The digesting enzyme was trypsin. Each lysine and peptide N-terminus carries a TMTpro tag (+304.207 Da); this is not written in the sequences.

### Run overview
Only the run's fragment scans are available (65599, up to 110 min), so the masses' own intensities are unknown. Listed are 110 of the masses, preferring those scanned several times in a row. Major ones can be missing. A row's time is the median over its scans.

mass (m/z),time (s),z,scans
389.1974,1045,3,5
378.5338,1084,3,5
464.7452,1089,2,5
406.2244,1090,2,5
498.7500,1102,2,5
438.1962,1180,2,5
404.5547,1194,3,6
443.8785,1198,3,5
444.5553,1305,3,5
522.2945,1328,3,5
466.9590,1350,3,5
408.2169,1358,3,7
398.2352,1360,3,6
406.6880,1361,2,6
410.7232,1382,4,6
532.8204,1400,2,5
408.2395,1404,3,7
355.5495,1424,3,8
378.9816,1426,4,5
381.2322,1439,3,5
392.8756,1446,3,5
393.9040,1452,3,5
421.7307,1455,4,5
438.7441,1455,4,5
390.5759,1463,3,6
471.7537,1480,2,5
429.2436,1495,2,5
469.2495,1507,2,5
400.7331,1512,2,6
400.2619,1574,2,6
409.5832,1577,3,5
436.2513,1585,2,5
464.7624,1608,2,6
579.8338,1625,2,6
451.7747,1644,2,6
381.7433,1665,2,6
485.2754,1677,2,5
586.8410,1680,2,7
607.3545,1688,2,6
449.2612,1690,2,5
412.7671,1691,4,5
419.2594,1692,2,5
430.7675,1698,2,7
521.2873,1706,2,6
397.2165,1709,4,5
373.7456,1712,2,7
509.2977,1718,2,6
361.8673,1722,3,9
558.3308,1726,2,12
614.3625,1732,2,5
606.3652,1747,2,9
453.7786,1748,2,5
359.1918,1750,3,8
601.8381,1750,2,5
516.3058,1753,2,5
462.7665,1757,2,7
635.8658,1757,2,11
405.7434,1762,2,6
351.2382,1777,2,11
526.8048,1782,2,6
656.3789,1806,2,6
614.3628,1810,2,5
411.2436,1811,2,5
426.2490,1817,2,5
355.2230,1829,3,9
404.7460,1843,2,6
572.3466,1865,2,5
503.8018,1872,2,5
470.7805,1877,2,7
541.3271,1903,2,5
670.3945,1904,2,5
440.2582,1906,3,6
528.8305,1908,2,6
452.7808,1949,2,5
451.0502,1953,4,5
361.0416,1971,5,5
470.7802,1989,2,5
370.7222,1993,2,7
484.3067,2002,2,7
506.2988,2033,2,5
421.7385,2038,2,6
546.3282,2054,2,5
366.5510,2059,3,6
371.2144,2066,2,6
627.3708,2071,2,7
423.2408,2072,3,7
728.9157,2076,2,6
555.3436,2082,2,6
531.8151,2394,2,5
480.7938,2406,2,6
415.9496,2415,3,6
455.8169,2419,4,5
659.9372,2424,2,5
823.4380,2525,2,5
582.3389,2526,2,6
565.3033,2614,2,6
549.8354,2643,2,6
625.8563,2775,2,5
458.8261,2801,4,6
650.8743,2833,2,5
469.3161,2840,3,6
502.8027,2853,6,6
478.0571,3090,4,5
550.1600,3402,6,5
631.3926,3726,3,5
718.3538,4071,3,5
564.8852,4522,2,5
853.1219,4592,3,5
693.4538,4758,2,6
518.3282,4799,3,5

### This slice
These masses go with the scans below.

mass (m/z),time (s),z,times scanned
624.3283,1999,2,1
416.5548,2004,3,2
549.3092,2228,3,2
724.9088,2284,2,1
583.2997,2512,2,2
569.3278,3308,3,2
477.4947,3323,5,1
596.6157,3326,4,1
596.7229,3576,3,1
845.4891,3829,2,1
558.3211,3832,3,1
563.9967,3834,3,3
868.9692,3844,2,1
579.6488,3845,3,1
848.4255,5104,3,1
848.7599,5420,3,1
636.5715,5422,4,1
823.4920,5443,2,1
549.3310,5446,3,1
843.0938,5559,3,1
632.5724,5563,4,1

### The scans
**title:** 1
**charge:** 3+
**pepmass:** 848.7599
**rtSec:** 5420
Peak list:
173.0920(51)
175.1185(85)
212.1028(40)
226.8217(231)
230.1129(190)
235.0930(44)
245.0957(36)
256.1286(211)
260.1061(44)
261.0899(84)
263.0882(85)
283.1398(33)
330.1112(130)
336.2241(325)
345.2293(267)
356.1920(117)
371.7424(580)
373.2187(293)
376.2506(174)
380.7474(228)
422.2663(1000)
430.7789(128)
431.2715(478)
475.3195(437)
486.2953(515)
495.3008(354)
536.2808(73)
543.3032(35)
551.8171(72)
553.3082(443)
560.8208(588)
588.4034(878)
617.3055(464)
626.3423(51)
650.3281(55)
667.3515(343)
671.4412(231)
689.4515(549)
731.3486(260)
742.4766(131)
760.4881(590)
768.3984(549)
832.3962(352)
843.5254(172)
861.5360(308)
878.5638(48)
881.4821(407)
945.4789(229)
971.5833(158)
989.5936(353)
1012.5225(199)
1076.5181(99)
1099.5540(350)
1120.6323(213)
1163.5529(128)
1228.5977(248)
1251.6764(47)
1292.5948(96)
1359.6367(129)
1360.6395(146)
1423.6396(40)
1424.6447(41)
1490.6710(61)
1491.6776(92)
Best candidate: AVITATQMMESMITNPM(ox)PTR at M+1 [80%]; alternatively AVITATQMMESMITNP(ox)MPTR at M+1 [15%]
Localization is not certain.
Fragment assignments for the leading candidate: 588.4034 is b3; 760.4881 is b5; 689.4515 is b4; 768.3984 is y7-CH4SO; 617.3055 is y5; 553.3082 is y5-CH4SO; 475.3195 is b2; 881.4821 is y8-CH4SO; 989.5936 is b7; 832.3962 is y7; 1099.5540 is y10-CH4SO; 667.3515 is y6-CH4SO; 861.5360 is b6; 373.2187 is y3; 731.3486 is y6; 1228.5977 is y11-CH4SO; 671.4412 is b4-H2O; 945.4789 is y8; 1120.6323 is b8; 1012.5225 is y9-CH4SO; 230.1129 is int TQ; 376.2506 is b1; 843.5254 is b6-H2O; 971.5833 is b7-H2O; 1360.6395 is y12-CH4SO iso1; 742.4766 is b5-H2O; 1359.6367 is y12-CH4SO; 1163.5529 is y10; 356.1920 is y3-NH3; 1076.5181 is y9; 1292.5948 is y11; 1491.6776 is y13-CH4SO iso1; 175.1185 is y1; 263.0882 is int MM; 261.0899 is int ME; 1490.6710 is y13-CH4SO; 173.0920 is int TA; 1251.6764 is b9; 235.0930 is int MM-CO; 260.1061 is int QM; 1424.6447 is y12 iso1; 1423.6396 is y12; 212.1028 is int NP; 245.0957 is int PM(ox)

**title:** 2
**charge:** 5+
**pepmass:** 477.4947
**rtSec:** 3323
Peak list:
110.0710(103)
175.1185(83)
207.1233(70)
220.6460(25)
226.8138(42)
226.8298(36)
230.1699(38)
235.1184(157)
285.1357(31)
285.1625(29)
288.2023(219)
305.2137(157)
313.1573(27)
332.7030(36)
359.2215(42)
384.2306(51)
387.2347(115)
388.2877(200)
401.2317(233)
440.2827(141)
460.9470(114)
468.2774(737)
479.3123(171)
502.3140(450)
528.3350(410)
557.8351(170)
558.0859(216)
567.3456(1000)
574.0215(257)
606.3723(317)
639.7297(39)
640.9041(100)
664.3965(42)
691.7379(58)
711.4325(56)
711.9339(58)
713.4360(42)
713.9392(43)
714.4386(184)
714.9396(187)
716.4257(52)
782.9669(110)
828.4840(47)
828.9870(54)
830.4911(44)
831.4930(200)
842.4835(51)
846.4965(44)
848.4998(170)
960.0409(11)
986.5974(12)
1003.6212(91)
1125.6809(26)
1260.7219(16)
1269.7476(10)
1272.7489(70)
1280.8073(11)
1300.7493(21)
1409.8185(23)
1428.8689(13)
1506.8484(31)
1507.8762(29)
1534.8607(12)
Best candidate: YVPHFKPGKELR [99%]
Fragment assignments: 567.3456 is b2; 468.2774 is b1; 502.3140 is y6++; 528.3350 is y8+++; 606.3723 is y10+++; 574.0215 is y9+++; 401.2317 is b4++; 288.2023 is y2; 479.3123 is y7+++; 305.2137 is cleaved tag; 235.1184 is int PH; 440.2827 is a1; 460.9470 is b6+++; 110.0710 is imm H; 1003.6212 is y6; 175.1185 is y1; 207.1233 is int PH-CO; 716.4257 is int PGKE; 664.3965 is b3; 285.1357 is int HF; 986.5974 is y6-NH3

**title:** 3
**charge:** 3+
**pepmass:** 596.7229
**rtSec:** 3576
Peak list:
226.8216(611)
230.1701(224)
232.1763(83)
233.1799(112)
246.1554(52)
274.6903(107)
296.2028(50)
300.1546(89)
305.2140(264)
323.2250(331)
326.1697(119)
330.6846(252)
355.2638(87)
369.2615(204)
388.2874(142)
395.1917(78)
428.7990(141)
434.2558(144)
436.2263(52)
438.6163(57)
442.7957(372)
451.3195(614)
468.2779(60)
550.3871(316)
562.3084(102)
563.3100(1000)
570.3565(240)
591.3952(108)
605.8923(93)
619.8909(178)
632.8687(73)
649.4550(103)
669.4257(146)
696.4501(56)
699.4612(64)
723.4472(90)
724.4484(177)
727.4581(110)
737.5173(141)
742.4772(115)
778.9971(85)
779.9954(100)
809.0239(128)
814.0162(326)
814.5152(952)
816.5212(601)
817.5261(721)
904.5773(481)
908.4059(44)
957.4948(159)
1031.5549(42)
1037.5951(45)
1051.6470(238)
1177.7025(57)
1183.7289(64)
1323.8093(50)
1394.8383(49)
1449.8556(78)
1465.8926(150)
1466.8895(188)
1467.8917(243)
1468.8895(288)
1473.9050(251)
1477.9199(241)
Best candidate: KFPGTVVK [95%]
Fragment assignments: 451.3195 is y1; 904.5773 is y6; 442.7957 is b2++; 550.3871 is y2; 305.2140 is cleaved tag; 570.3565 is b5++; 1051.6470 is y7; 369.2615 is b1++; 619.8909 is b6++; 669.4257 is b7++; 737.5173 is b1; 649.4550 is y3

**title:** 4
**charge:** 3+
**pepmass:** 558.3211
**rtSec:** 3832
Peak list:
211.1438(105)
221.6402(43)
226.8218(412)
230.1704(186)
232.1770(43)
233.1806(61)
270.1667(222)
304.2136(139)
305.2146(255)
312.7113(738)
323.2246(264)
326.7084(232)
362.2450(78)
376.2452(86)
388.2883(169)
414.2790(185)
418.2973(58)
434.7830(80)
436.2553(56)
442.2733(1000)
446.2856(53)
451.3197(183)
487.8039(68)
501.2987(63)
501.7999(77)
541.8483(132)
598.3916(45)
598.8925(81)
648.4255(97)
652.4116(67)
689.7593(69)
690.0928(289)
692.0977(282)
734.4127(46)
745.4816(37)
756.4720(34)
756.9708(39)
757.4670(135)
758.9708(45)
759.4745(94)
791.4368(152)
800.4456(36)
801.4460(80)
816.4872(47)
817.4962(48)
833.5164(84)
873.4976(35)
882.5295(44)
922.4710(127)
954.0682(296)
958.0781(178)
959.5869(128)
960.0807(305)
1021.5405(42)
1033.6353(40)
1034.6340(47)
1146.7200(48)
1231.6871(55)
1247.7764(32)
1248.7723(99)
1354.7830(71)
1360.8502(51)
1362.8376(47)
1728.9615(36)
Best candidate: HPLVMGN(-nh3)WK [70%]
Fragment assignments: 442.2733 is b1; 305.2146 is cleaved tag; 326.7084 is b3++; 270.1667 is b2++; 414.2790 is a1; 451.3197 is y1; 791.4368 is y4; 922.4710 is y5; 376.2452 is b4++; 652.4116 is b3; 1231.6871 is y8; 734.4127 is y3; 882.5295 is b5; 221.6402 is b1++; 1021.5405 is y6

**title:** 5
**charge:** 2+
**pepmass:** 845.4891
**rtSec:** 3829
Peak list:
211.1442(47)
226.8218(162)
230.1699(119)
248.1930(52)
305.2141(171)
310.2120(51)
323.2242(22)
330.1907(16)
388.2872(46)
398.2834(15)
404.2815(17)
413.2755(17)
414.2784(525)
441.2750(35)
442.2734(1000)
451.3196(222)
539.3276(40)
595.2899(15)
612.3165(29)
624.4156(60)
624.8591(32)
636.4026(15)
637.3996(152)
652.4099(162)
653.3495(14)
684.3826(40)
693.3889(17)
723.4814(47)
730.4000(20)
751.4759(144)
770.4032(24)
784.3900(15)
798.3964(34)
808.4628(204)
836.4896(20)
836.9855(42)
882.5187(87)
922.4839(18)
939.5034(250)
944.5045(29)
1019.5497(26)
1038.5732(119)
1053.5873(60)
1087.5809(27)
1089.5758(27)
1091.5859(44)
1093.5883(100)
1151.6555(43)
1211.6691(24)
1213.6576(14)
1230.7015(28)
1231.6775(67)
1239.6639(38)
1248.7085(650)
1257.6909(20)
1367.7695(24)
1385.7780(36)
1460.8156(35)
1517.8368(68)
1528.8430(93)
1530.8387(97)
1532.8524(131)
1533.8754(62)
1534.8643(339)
Best candidate: HPLVMGNWK [99%]
Fragment assignments: 442.2734 is b1; 1248.7085 is y8; 414.2784 is a1; 939.5034 is y5; 451.3196 is y1; 808.4628 is y4; 305.2141 is cleaved tag; 652.4099 is b3; 637.3996 is y2; 751.4759 is b4; 1038.5732 is y6; 882.5187 is b5; 1231.6775 is y8-NH3; 1053.5873 is b7; 624.4156 is a3; 310.2120 is int PLV; 723.4814 is a4; 211.1442 is int PL; 1151.6555 is y7; 836.9855 is parent-NH3++; 539.3276 is b2; 1239.6639 is b8; 624.8591 is y8++; 612.3165 is int PLVMGN; 1211.6691 is a8; 836.4896 is parent-H2O++; 922.4839 is y5-NH3

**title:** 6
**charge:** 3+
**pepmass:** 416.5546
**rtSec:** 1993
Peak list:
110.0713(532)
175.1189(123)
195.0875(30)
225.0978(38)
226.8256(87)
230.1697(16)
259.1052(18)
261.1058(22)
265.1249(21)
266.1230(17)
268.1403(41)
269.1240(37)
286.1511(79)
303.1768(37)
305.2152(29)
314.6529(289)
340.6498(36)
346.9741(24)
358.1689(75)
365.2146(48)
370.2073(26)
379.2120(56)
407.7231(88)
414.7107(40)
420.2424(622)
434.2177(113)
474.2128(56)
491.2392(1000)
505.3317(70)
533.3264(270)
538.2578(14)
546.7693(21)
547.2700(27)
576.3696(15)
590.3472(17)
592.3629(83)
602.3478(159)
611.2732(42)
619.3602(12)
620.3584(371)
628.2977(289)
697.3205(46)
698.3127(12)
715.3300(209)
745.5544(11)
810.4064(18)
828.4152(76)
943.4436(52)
Best candidate: DLSHGMQR [99%]
Fragment assignments: 491.2392 is y4; 420.2424 is b1; 110.0713 is imm H; 620.3584 is b3; 628.2977 is y5; 314.6529 is y5++; 533.3264 is b2; 715.3300 is y6; 602.3478 is b3-H2O; 175.1189 is y1; 434.2177 is y3; 407.7231 is b5++; 592.3629 is a3; 286.1511 is y2-NH3; 828.4152 is y7; 358.1689 is y6++; 505.3317 is a2; 379.2120 is b4++; 474.2128 is y4-NH3; 697.3205 is y6-H2O; 611.2732 is y5-NH3; 414.7107 is y7++; 225.0978 is int SH; 303.1768 is y2; 195.0875 is int HG; 305.2152 is cleaved tag; 370.2073 is b4-H2O++; 810.4064 is y7-H2O

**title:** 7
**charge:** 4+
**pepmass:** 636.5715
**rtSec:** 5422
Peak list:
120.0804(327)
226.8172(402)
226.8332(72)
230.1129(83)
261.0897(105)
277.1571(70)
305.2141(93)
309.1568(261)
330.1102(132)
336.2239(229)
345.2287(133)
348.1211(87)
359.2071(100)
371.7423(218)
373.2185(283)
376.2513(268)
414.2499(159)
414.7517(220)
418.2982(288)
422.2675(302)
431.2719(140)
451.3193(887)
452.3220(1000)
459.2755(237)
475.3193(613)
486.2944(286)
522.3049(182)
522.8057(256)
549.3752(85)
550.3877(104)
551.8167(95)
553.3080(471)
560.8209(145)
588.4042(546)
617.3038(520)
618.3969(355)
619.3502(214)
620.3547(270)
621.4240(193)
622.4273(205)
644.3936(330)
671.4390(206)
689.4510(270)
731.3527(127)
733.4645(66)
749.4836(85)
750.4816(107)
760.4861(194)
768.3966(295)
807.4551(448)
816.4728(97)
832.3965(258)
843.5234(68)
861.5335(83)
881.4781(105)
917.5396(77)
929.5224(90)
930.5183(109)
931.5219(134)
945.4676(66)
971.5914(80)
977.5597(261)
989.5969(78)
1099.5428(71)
Best candidate: AVITATQMMESMITNPM(ox)PTR [99%]
Fragment assignments: 475.3193 is b2; 588.4042 is b3; 617.3038 is y5; 553.3080 is y5-CH4SO; 768.3966 is y7-CH4SO; 373.2185 is y3; 689.4510 is b4; 376.2513 is b1; 309.1568 is y5++; 832.3965 is y7; 671.4390 is b4-H2O; 760.4861 is b5; 330.1102 is int MES-H2O; 731.3527 is y6; 881.4781 is y8-CH4SO; 305.2141 is cleaved tag; 348.1211 is int MES; 861.5335 is b6; 971.5914 is b7-H2O; 989.5969 is b7; 277.1571 is y5-CH4SO++; 843.5234 is b6-H2O

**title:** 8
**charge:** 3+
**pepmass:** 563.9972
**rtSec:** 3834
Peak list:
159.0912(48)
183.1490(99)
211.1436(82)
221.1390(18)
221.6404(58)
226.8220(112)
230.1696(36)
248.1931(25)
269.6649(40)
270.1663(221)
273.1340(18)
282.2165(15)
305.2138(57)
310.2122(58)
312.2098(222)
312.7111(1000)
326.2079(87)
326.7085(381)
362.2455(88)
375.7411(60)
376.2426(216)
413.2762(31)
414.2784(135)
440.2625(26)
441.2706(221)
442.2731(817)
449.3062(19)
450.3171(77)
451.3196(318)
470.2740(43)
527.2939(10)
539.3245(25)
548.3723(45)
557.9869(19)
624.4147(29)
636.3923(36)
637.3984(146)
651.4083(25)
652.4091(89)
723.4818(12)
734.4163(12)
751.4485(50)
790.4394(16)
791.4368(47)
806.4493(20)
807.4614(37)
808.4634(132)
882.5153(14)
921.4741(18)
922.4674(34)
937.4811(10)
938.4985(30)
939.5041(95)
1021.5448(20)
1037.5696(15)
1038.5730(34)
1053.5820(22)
Same neutral mass as scan 5, in a different charge state and at about the same time. The peaks in common include scan 5's b3, b5, b7, y1, y2, y4, y5 and y6.
Best candidate: HPLVMGNWK [99%]
Fragment assignments: 442.2731 is b1; 326.7085 is b3++; 451.3196 is y1; 270.1663 is b2++; 376.2426 is b4++; 637.3984 is y2; 414.2784 is a1; 808.4634 is y4; 183.1490 is int PL-CO; 939.5041 is y5; 652.4091 is b3; 211.1436 is int PL; 221.6404 is b1++; 310.2122 is int PLV; 305.2138 is cleaved tag; 751.4485 is y3; 159.0912 is imm W; 791.4368 is y4-NH3; 470.2740 is b6++; 1038.5730 is y6; 624.4147 is a3; 539.3245 is b2; 1053.5820 is b7; 1021.5448 is y6-NH3; 557.9869 is parent-H2O+++; 882.5153 is b5; 734.4163 is y3-NH3; 527.2939 is b7++

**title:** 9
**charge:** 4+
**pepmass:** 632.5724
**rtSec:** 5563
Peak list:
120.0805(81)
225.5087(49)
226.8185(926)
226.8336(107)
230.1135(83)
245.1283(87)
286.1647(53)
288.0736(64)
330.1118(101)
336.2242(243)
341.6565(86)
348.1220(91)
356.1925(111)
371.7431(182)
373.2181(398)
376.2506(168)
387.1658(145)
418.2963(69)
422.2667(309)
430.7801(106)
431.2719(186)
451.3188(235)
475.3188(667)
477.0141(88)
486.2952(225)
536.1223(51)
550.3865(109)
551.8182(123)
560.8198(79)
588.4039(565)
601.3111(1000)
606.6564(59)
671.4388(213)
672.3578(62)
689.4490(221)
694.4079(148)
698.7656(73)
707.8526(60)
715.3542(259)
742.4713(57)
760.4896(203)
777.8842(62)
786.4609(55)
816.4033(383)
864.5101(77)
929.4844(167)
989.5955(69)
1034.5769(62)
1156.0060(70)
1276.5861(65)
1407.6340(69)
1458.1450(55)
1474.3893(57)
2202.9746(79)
Against scan 7, this peptide measures about 16.00 Da lighter. Shared peaks include scan 7's b1, b2, b3, b4, b5, b7 and y3. Moved by the same mass: scan 7's y5 to 601.3111, y6 to 715.3542, y7 to 816.4033.
Best candidate: AVITATQMMESMITNPMPTR [99%]
Fragment assignments: 601.3111 is y5; 475.3188 is b2; 588.4039 is b3; 373.2181 is y3; 816.4033 is y7; 715.3542 is y6; 689.4490 is b4; 671.4388 is b4-H2O; 760.4896 is b5; 376.2506 is b1; 929.4844 is y8; 356.1925 is y3-NH3; 330.1118 is int MES-H2O; 348.1220 is int MES; 230.1135 is int TQ; 1407.6340 is y12; 989.5955 is b7; 742.4713 is b5-H2O

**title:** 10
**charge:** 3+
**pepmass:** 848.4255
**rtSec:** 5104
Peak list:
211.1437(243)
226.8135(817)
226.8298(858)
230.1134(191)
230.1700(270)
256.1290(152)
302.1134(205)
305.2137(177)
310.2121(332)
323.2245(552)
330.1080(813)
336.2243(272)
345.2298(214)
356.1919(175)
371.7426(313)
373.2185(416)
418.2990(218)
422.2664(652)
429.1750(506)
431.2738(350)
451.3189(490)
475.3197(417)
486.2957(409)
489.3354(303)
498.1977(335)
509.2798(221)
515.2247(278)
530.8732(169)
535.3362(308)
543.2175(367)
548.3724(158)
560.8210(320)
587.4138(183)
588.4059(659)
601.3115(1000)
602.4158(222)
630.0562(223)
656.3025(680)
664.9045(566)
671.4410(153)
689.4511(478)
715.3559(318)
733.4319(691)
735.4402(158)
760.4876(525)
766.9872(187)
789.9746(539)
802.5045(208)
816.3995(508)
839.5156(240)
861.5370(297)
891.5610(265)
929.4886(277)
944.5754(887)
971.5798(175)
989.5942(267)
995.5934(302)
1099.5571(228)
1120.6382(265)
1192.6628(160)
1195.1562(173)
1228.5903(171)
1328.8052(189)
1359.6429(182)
The same neutral mass as scan 7, in a different charge state, but 5 min earlier. A modification may sit on another residue here, which would move the fragments between the two sites. The peaks in common include scan 7's b2, b3, b4, b5, b6, b7 and y3.
Best candidate: AVITATQMM(ox)ESMITNPMPTR [50%]; alternatively AVITATQMMESM(ox)ITNPMPTR [45%]
Localization is not certain.
Fragment assignments for the leading candidate: 601.3115 is y5; 588.4059 is b3; 760.4876 is b5; 816.3995 is y7; 689.4511 is b4; 475.3197 is b2; 373.2185 is y3; 715.3559 is y6; 861.5370 is b6; 929.4886 is y8; 989.5942 is b7; 1120.6382 is b8; 1359.6429 is y12-CH4SO; 305.2137 is cleaved tag; 356.1919 is y3-NH3; 971.5798 is b7-H2O; 671.4410 is b4-H2O

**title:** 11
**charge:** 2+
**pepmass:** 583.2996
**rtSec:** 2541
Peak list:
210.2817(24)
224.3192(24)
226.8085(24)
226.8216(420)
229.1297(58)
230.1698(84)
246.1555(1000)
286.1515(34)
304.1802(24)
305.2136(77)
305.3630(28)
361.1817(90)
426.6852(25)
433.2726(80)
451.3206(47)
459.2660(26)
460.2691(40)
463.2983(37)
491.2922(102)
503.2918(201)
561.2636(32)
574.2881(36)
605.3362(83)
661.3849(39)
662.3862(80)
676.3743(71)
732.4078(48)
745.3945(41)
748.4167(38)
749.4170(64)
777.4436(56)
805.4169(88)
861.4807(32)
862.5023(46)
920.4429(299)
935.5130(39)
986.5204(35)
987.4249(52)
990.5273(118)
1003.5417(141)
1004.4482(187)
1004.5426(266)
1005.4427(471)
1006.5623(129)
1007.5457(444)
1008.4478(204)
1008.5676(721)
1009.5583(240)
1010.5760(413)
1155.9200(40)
Best candidate: WNAEN(deam)AR [98%]
Fragment assignments: 246.1555 is y2; 920.4429 is b5; 491.2922 is b1; 361.1817 is y3; 805.4169 is b4; 605.3362 is b2; 305.2136 is cleaved tag; 676.3743 is b3; 229.1297 is y2-NH3; 463.2983 is a1; 574.2881 is parent-H2O++; 561.2636 is y5

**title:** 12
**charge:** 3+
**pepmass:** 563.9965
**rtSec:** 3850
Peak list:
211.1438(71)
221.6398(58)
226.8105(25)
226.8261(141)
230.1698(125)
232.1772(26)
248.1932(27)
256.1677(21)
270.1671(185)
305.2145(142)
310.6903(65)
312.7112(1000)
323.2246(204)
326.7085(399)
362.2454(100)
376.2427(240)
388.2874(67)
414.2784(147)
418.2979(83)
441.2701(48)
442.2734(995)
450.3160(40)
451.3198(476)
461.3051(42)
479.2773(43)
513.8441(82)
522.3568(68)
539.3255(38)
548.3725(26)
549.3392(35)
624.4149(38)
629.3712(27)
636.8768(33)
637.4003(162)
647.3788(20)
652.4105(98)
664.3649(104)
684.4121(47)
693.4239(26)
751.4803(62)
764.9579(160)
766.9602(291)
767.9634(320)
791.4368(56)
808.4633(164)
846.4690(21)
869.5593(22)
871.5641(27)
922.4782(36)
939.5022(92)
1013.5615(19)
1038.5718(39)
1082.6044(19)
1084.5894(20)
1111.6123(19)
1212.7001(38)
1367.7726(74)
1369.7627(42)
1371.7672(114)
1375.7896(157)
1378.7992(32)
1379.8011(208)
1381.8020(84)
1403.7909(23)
Same precursor as scan 8 and at about the same time. Recurring here: scan 8's b3, b3++, b4++, y1, y2, y4, y5 and y6.
Best candidate: HPLVMGNWK [99%]
Fragment assignments: 442.2734 is b1; 451.3198 is y1; 326.7085 is b3++; 376.2427 is b4++; 270.1671 is b2++; 808.4633 is y4; 637.4003 is y2; 414.2784 is a1; 305.2145 is cleaved tag; 652.4105 is b3; 939.5022 is y5; 211.1438 is int PL; 310.6903 is y2-NH3++; 751.4803 is b4; 221.6398 is b1++; 791.4368 is y4-NH3; 1038.5718 is y6; 624.4149 is a3; 539.3255 is b2; 922.4782 is y5-NH3

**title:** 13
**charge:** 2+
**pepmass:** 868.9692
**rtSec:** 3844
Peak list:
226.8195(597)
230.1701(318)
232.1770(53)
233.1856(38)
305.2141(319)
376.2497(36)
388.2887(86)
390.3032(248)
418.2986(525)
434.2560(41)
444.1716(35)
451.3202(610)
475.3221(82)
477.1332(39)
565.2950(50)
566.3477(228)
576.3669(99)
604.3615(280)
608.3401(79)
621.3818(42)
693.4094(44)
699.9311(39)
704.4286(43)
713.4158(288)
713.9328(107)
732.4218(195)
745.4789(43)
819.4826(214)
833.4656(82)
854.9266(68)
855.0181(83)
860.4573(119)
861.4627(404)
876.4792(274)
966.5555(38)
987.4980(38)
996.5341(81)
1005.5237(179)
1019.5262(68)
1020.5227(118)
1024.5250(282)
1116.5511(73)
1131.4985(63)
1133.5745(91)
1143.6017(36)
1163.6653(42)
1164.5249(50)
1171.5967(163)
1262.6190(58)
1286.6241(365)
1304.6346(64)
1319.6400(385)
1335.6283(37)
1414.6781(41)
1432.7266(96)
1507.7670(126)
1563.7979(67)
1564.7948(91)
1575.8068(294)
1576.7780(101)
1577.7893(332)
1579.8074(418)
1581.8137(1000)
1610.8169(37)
Best candidate: IGEQEYFDK [99%]
Fragment assignments: 451.3202 is y1; 418.2986 is b1; 861.4627 is b5; 1319.6400 is y8; 1286.6241 is b8; 305.2141 is cleaved tag; 713.4158 is y3; 1024.5250 is b6; 604.3615 is b3; 876.4792 is y4; 390.3032 is a1; 566.3477 is y2; 732.4218 is b4; 1005.5237 is y5; 1171.5967 is b7; 860.4573 is parent-NH3++; 576.3669 is a3; 1133.5745 is y6; 833.4656 is a5; 475.3221 is b2; 996.5341 is a6; 1116.5511 is y6-NH3; 1262.6190 is y7; 704.4286 is a4; 1143.6017 is a7; 444.1716 is int GEQE

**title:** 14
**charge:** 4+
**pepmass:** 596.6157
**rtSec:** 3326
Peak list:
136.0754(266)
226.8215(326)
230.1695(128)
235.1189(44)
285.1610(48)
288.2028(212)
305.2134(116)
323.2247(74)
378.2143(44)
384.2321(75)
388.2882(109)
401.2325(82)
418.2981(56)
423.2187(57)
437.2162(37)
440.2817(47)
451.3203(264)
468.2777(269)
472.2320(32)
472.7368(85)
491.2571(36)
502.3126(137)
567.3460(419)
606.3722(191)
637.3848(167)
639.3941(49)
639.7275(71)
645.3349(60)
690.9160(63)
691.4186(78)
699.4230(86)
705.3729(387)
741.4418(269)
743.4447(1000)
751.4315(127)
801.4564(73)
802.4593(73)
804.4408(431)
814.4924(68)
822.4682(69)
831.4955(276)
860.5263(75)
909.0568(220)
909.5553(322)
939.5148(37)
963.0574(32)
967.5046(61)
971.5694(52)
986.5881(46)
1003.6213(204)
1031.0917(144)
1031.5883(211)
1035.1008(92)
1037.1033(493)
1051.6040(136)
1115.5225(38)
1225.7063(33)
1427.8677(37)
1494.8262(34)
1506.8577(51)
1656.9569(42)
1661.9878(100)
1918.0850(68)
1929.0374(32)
Same neutral mass as scan 2, in a different charge state and at about the same time. Shared peaks include that scan's b1, b2, b4++, y2, y6, y6++ and y10+++.
Best candidate: YVPHFKPGKELR [99%]
Fragment assignments: 567.3460 is b2; 909.5553 is y10++ iso1; 468.2777 is b1; 136.0754 is imm Y; 909.0568 is y10++; 288.2028 is y2; 1003.6213 is y6; 606.3722 is y10+++; 502.3126 is y6++; 305.2134 is cleaved tag; 699.4230 is b10+++; 401.2325 is b4++; 691.4186 is b6++ iso1; 860.5263 is y9++; 802.4593 is b4 iso1; 801.4564 is b4; 639.7275 is y11+++ iso1; 814.4924 is int PHFK; 690.9160 is b6++; 639.3941 is y11+++; 440.2817 is a1; 986.5881 is y6-NH3

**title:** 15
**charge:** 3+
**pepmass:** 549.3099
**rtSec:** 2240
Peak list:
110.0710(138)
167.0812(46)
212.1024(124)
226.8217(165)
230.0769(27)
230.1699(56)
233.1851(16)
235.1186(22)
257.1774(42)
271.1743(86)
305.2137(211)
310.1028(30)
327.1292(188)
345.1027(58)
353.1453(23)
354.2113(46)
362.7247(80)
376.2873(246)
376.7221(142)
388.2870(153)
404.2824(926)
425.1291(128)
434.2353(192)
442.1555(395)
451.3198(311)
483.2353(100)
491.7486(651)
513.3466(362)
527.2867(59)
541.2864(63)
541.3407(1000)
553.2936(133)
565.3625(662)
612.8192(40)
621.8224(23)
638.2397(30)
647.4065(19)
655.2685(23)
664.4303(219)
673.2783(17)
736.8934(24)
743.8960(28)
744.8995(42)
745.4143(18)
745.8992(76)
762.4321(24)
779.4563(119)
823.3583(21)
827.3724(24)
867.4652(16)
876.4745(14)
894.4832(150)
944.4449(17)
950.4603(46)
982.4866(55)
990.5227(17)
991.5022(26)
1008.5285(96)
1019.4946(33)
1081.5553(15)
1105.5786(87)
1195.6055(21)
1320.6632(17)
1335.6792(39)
Best candidate: VHPNDDVNK [99%]
Fragment assignments: 541.3407 is b2; 404.2824 is b1; 565.3625 is y2; 491.7486 is b6++; 442.1555 is int PNDD; 513.3466 is a2; 451.3198 is y1; 376.2873 is a1; 664.4303 is y3; 305.2137 is cleaved tag; 434.2353 is b5++; 327.1292 is int PND; 894.4832 is y5; 376.7221 is b4++; 110.0710 is imm H; 553.2936 is y7++; 212.1024 is int PN; 779.4563 is y4; 483.2353 is b6-NH3++; 1008.5285 is y6; 1105.5786 is y7; 271.1743 is b2++; 541.2864 is b7++; 345.1027 is int NDD; 982.4866 is b6; 612.8192 is y8-H2O++; 230.0769 is int ND; 991.5022 is y6-NH3; 762.4321 is y4-NH3; 655.2685 is int PNDDVN; 621.8224 is y8++; 235.1186 is int HP; 1195.6055 is b8; 647.4065 is y3-NH3; 990.5227 is y6-H2O; 867.4652 is b5; 1081.5553 is b7; 876.4745 is y5-H2O

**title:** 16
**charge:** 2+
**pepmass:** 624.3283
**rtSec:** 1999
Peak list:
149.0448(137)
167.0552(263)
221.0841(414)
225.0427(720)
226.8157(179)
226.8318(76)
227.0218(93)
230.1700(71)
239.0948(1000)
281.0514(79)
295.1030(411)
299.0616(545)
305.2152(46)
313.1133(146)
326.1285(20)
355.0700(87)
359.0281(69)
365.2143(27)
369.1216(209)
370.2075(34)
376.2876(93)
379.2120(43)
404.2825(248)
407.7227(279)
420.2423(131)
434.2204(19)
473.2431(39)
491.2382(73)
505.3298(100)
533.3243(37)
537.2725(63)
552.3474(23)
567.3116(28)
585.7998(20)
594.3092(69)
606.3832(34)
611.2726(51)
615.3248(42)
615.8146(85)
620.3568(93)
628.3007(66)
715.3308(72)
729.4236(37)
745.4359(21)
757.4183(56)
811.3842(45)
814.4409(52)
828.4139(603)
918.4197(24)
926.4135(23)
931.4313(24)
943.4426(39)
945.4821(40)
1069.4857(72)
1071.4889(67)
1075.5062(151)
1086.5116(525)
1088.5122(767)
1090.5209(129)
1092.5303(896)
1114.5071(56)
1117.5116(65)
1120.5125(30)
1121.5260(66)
The same neutral mass as scan 6, in a different charge state and at about the same time. Recurring here: scan 6's b3, b4++, b5++, y3, y4, y5, y6 and y7.
Best candidate: DLSHGMQR [99%]
Fragment assignments: 828.4139 is y7; 407.7227 is b5++; 420.2423 is b1; 505.3298 is a2; 620.3568 is b3; 615.8146 is parent-NH3++; 491.2382 is y4; 715.3308 is y6; 628.3007 is y5; 537.2725 is b7++; 757.4183 is b4; 814.4409 is b5; 611.2726 is y5-NH3; 305.2152 is cleaved tag; 811.3842 is y7-NH3; 379.2120 is b4++; 615.3248 is parent-H2O++; 945.4821 is b6; 473.2431 is b6++; 533.3243 is b2; 729.4236 is a4; 370.2075 is b4-H2O++; 434.2204 is y3

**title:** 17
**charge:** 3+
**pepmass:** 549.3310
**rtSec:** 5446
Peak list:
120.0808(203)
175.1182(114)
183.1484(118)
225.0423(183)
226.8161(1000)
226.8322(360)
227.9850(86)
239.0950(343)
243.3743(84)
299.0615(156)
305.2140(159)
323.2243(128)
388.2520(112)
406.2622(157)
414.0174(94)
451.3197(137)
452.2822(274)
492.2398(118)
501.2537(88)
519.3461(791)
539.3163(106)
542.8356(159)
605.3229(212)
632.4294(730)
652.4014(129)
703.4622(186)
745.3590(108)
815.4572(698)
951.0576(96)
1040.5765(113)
Best candidate: TLLAQPLLWMR [99%]
Fragment assignments: 519.3461 is b2; 632.4294 is b3; 815.4572 is y6; 605.3229 is y4; 703.4622 is b4; 305.2140 is cleaved tag; 406.2622 is b1; 492.2398 is y3; 175.1182 is y1

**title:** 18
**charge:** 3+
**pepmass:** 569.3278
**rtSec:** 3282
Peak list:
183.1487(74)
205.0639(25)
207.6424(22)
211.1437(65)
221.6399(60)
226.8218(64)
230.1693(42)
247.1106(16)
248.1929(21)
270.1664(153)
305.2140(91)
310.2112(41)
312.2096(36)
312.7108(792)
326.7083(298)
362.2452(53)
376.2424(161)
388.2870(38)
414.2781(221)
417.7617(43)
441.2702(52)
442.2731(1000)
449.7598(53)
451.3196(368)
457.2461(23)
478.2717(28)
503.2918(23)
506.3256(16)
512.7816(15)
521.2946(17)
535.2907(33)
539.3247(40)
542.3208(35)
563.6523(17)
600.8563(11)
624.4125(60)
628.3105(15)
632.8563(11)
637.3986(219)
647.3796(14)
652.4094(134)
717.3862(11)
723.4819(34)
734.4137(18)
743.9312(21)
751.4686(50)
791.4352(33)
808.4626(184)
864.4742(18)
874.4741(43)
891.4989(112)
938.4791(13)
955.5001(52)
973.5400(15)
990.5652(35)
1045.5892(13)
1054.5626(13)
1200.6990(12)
Relative to scan 8, this peptide measures about 15.99 Da heavier. Recurring here: scan 8's b2, b2++, b3, b3++, b4++, y1, y2 and y4. Moved by the same mass, divided by the ion's charge: scan 8's b6++ to 478.2717, b7++ to 535.2907, y5 to 955.5001, y6 to 1054.5626.
Best candidate: HPLVM(ox)GNWK [99%]
Fragment assignments: 442.2731 is b1; 451.3196 is y1; 326.7083 is b3++; 414.2781 is a1; 637.3986 is y2; 808.4626 is y4; 376.2424 is b4++; 270.1664 is b2++; 652.4094 is b3; 891.4989 is y5-CH4SO; 305.2140 is cleaved tag; 183.1487 is int PL-CO; 211.1437 is int PL; 624.4125 is a3; 221.6399 is b1++; 449.7598 is b5++; 955.5001 is y5; 310.2112 is int PLV; 539.3247 is b2; 990.5652 is y6-CH4SO; 535.2907 is b7++; 791.4352 is y4-NH3; 478.2717 is b6++; 205.0639 is int M(ox)G; 457.2461 is int PLVM(ox); 734.4137 is y3-NH3; 563.6523 is parent-NH3+++; 247.1106 is int VM(ox); 628.3105 is int PLVM(ox)GN; 1054.5626 is y6; 938.4791 is y5-NH3; 1200.6990 is y8-CH4SO; 632.8563 is y8++; 600.8563 is y8-CH4SO++

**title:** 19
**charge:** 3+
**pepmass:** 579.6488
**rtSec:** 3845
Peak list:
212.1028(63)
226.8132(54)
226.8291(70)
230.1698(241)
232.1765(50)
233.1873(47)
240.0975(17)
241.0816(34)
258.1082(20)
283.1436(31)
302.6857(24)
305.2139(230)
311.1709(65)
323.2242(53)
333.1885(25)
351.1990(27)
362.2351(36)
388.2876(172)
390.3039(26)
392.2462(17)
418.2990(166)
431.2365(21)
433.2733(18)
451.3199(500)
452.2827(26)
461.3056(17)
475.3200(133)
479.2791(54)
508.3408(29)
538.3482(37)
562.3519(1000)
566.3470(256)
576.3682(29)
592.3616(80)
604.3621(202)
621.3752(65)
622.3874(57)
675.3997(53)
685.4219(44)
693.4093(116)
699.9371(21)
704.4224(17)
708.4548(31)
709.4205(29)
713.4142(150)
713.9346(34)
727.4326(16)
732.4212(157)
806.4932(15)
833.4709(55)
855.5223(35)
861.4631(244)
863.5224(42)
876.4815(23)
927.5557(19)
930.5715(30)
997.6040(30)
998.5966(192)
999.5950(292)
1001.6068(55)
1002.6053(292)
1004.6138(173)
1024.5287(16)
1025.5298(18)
The same neutral mass as scan 13, in a different charge state and at about the same time. Recurring here: that scan's b3, b4, b5, b6, y1, y2, y3 and y4.
Best candidate: IGEQEYFDK [99%]
Fragment assignments: 451.3199 is y1; 566.3470 is y2; 861.4631 is b5; 305.2139 is cleaved tag; 604.3621 is b3; 418.2990 is b1; 732.4212 is b4; 713.4142 is y3; 475.3200 is b2; 833.4709 is a5; 576.3682 is a3; 390.3039 is a1; 876.4815 is y4; 1025.5298 is b6 iso1; 704.4224 is a4; 1024.5287 is b6

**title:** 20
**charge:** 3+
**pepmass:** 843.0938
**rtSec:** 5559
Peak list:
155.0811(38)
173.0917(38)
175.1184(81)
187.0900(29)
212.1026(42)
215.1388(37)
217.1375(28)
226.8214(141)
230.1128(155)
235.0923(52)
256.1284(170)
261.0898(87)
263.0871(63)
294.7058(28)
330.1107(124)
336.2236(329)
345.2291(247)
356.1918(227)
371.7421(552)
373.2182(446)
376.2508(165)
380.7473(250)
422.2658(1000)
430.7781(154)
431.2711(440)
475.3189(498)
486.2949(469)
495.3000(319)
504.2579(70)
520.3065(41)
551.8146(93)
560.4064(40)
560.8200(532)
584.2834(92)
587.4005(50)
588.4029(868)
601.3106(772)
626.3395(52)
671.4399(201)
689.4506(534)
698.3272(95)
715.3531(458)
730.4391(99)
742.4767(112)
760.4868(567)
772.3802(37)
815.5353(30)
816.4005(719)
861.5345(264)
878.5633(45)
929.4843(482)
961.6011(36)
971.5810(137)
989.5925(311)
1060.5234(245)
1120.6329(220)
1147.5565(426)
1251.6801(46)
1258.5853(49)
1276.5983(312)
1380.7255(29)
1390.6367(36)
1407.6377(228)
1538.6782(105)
The same neutral mass as scan 9, in a different charge state and at about the same time. Recurring here: that scan's b5, b7, y3, y5, y6, y7, y8 and y12.
Best candidate: AVITATQMMESMITNPMPTR [99%]
Fragment assignments: 588.4029 is b3; 601.3106 is y5; 816.4005 is y7; 760.4868 is b5; 689.4506 is b4; 475.3189 is b2; 929.4843 is y8; 715.3531 is y6; 373.2182 is y3; 1147.5565 is y10; 1276.5983 is y11; 989.5925 is b7; 861.5345 is b6; 1060.5234 is y9; 1407.6377 is y12; 356.1918 is y3-NH3; 1120.6329 is b8; 671.4399 is b4-H2O; 376.2508 is b1; 230.1128 is int TQ; 971.5810 is b7-H2O; 742.4767 is b5-H2O; 1538.6782 is y13; 698.3272 is y6-NH3; 584.2834 is y5-NH3; 261.0898 is int ME; 175.1184 is y1; 504.2579 is y4; 263.0871 is int MM; 235.0923 is int MM-CO; 1258.5853 is y11-H2O; 1251.6801 is b9; 212.1026 is int NP; 560.4064 is a3; 155.0811 is int TA-H2O; 173.0917 is int TA; 215.1388 is int IT; 961.6011 is a7; 1380.7255 is b10

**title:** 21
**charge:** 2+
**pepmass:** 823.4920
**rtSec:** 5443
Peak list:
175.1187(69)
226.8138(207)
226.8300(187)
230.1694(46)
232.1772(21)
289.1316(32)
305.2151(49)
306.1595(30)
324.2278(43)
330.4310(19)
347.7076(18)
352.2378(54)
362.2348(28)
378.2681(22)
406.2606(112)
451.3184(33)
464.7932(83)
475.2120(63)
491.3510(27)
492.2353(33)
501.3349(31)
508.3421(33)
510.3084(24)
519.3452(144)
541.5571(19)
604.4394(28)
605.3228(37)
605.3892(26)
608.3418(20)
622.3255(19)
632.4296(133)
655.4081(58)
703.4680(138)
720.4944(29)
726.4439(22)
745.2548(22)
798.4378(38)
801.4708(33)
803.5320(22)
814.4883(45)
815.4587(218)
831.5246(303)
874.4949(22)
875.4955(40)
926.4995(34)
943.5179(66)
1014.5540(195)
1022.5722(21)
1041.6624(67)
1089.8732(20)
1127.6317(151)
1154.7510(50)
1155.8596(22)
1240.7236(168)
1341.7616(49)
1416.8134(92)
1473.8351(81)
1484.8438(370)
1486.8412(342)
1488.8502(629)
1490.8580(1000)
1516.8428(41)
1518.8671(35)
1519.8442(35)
Same neutral mass as scan 17, at another charge and at about the same time. The peaks in common include that scan's b1, b2, b3, b4, y1, y3, y4 and y6.
Best candidate: TLLAQPLLWMR [99%]
Fragment assignments: 831.5246 is b5; 815.4587 is y6; 1014.5540 is y8; 1240.7236 is y10; 1127.6317 is y9; 519.3452 is b2; 703.4680 is b4; 632.4296 is b3; 406.2606 is b1; 175.1187 is y1; 1041.6624 is b7; 943.5179 is y7; 475.2120 is y3-NH3; 1154.7510 is b8; 305.2151 is cleaved tag; 814.4883 is parent-H2O++; 324.2278 is int PLL; 798.4378 is y6-NH3; 605.3228 is y4; 926.4995 is y7-NH3; 492.2353 is y3; 289.1316 is y2-NH3; 501.3349 is b2-H2O; 306.1595 is y2; 604.4394 is a3; 491.3510 is a2; 510.3084 is int PLLW; 803.5320 is a5; 378.2681 is a1

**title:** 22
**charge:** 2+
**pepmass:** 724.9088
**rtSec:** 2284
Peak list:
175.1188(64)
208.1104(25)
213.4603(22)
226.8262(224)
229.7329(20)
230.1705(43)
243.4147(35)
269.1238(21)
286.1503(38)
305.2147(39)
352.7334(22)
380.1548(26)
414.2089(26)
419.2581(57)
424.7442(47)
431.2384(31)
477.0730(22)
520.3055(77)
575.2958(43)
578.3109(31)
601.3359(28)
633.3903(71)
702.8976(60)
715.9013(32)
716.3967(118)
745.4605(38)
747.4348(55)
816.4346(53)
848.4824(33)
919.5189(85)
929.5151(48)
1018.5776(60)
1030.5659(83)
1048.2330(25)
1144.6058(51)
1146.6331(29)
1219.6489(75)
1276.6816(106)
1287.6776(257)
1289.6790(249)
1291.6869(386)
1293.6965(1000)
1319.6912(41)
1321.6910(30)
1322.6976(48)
Best candidate: NTINTAVQQR [99%]
Fragment assignments: 716.3967 is parent-NH3++; 919.5189 is b6; 1030.5659 is y9; 520.3055 is b2; 633.3903 is b3; 175.1188 is y1; 1018.5776 is b7; 419.2581 is b1; 747.4348 is b4; 816.4346 is y7; 929.5151 is y8; 305.2147 is cleaved tag; 286.1503 is y2-NH3; 848.4824 is b5; 715.9013 is parent-H2O++; 431.2384 is y3; 1146.6331 is b8; 601.3359 is y5; 414.2089 is y3-NH3

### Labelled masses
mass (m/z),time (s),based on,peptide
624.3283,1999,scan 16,DLSHGMQR
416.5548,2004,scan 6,DLSHGMQR
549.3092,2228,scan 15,VHPNDDVNK
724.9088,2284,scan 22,NTINTAVQQR
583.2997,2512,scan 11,WNAEN(deam)AR
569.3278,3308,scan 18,HPLVM(ox)GNWK
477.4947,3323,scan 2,YVPHFKPGKELR
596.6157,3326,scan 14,YVPHFKPGKELR
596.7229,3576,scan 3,KFPGTVVK
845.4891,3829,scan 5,HPLVMGNWK
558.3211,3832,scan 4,HPLVMGN(-nh3)WK (uncertain)
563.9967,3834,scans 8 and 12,HPLVMGNWK
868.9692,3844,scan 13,IGEQEYFDK
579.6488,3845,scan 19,IGEQEYFDK
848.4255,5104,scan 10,AVITATQMM(ox)ESMITNPMPTR (site uncertain)
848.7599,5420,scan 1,AVITATQMMESMITNPM(ox)PTR at M+1 (site uncertain)
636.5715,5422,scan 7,AVITATQMMESMITNPM(ox)PTR
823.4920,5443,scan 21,TLLAQPLLWMR
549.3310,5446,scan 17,TLLAQPLLWMR
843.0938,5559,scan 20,AVITATQMMESMITNPMPTR
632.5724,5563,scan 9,AVITATQMMESMITNPMPTR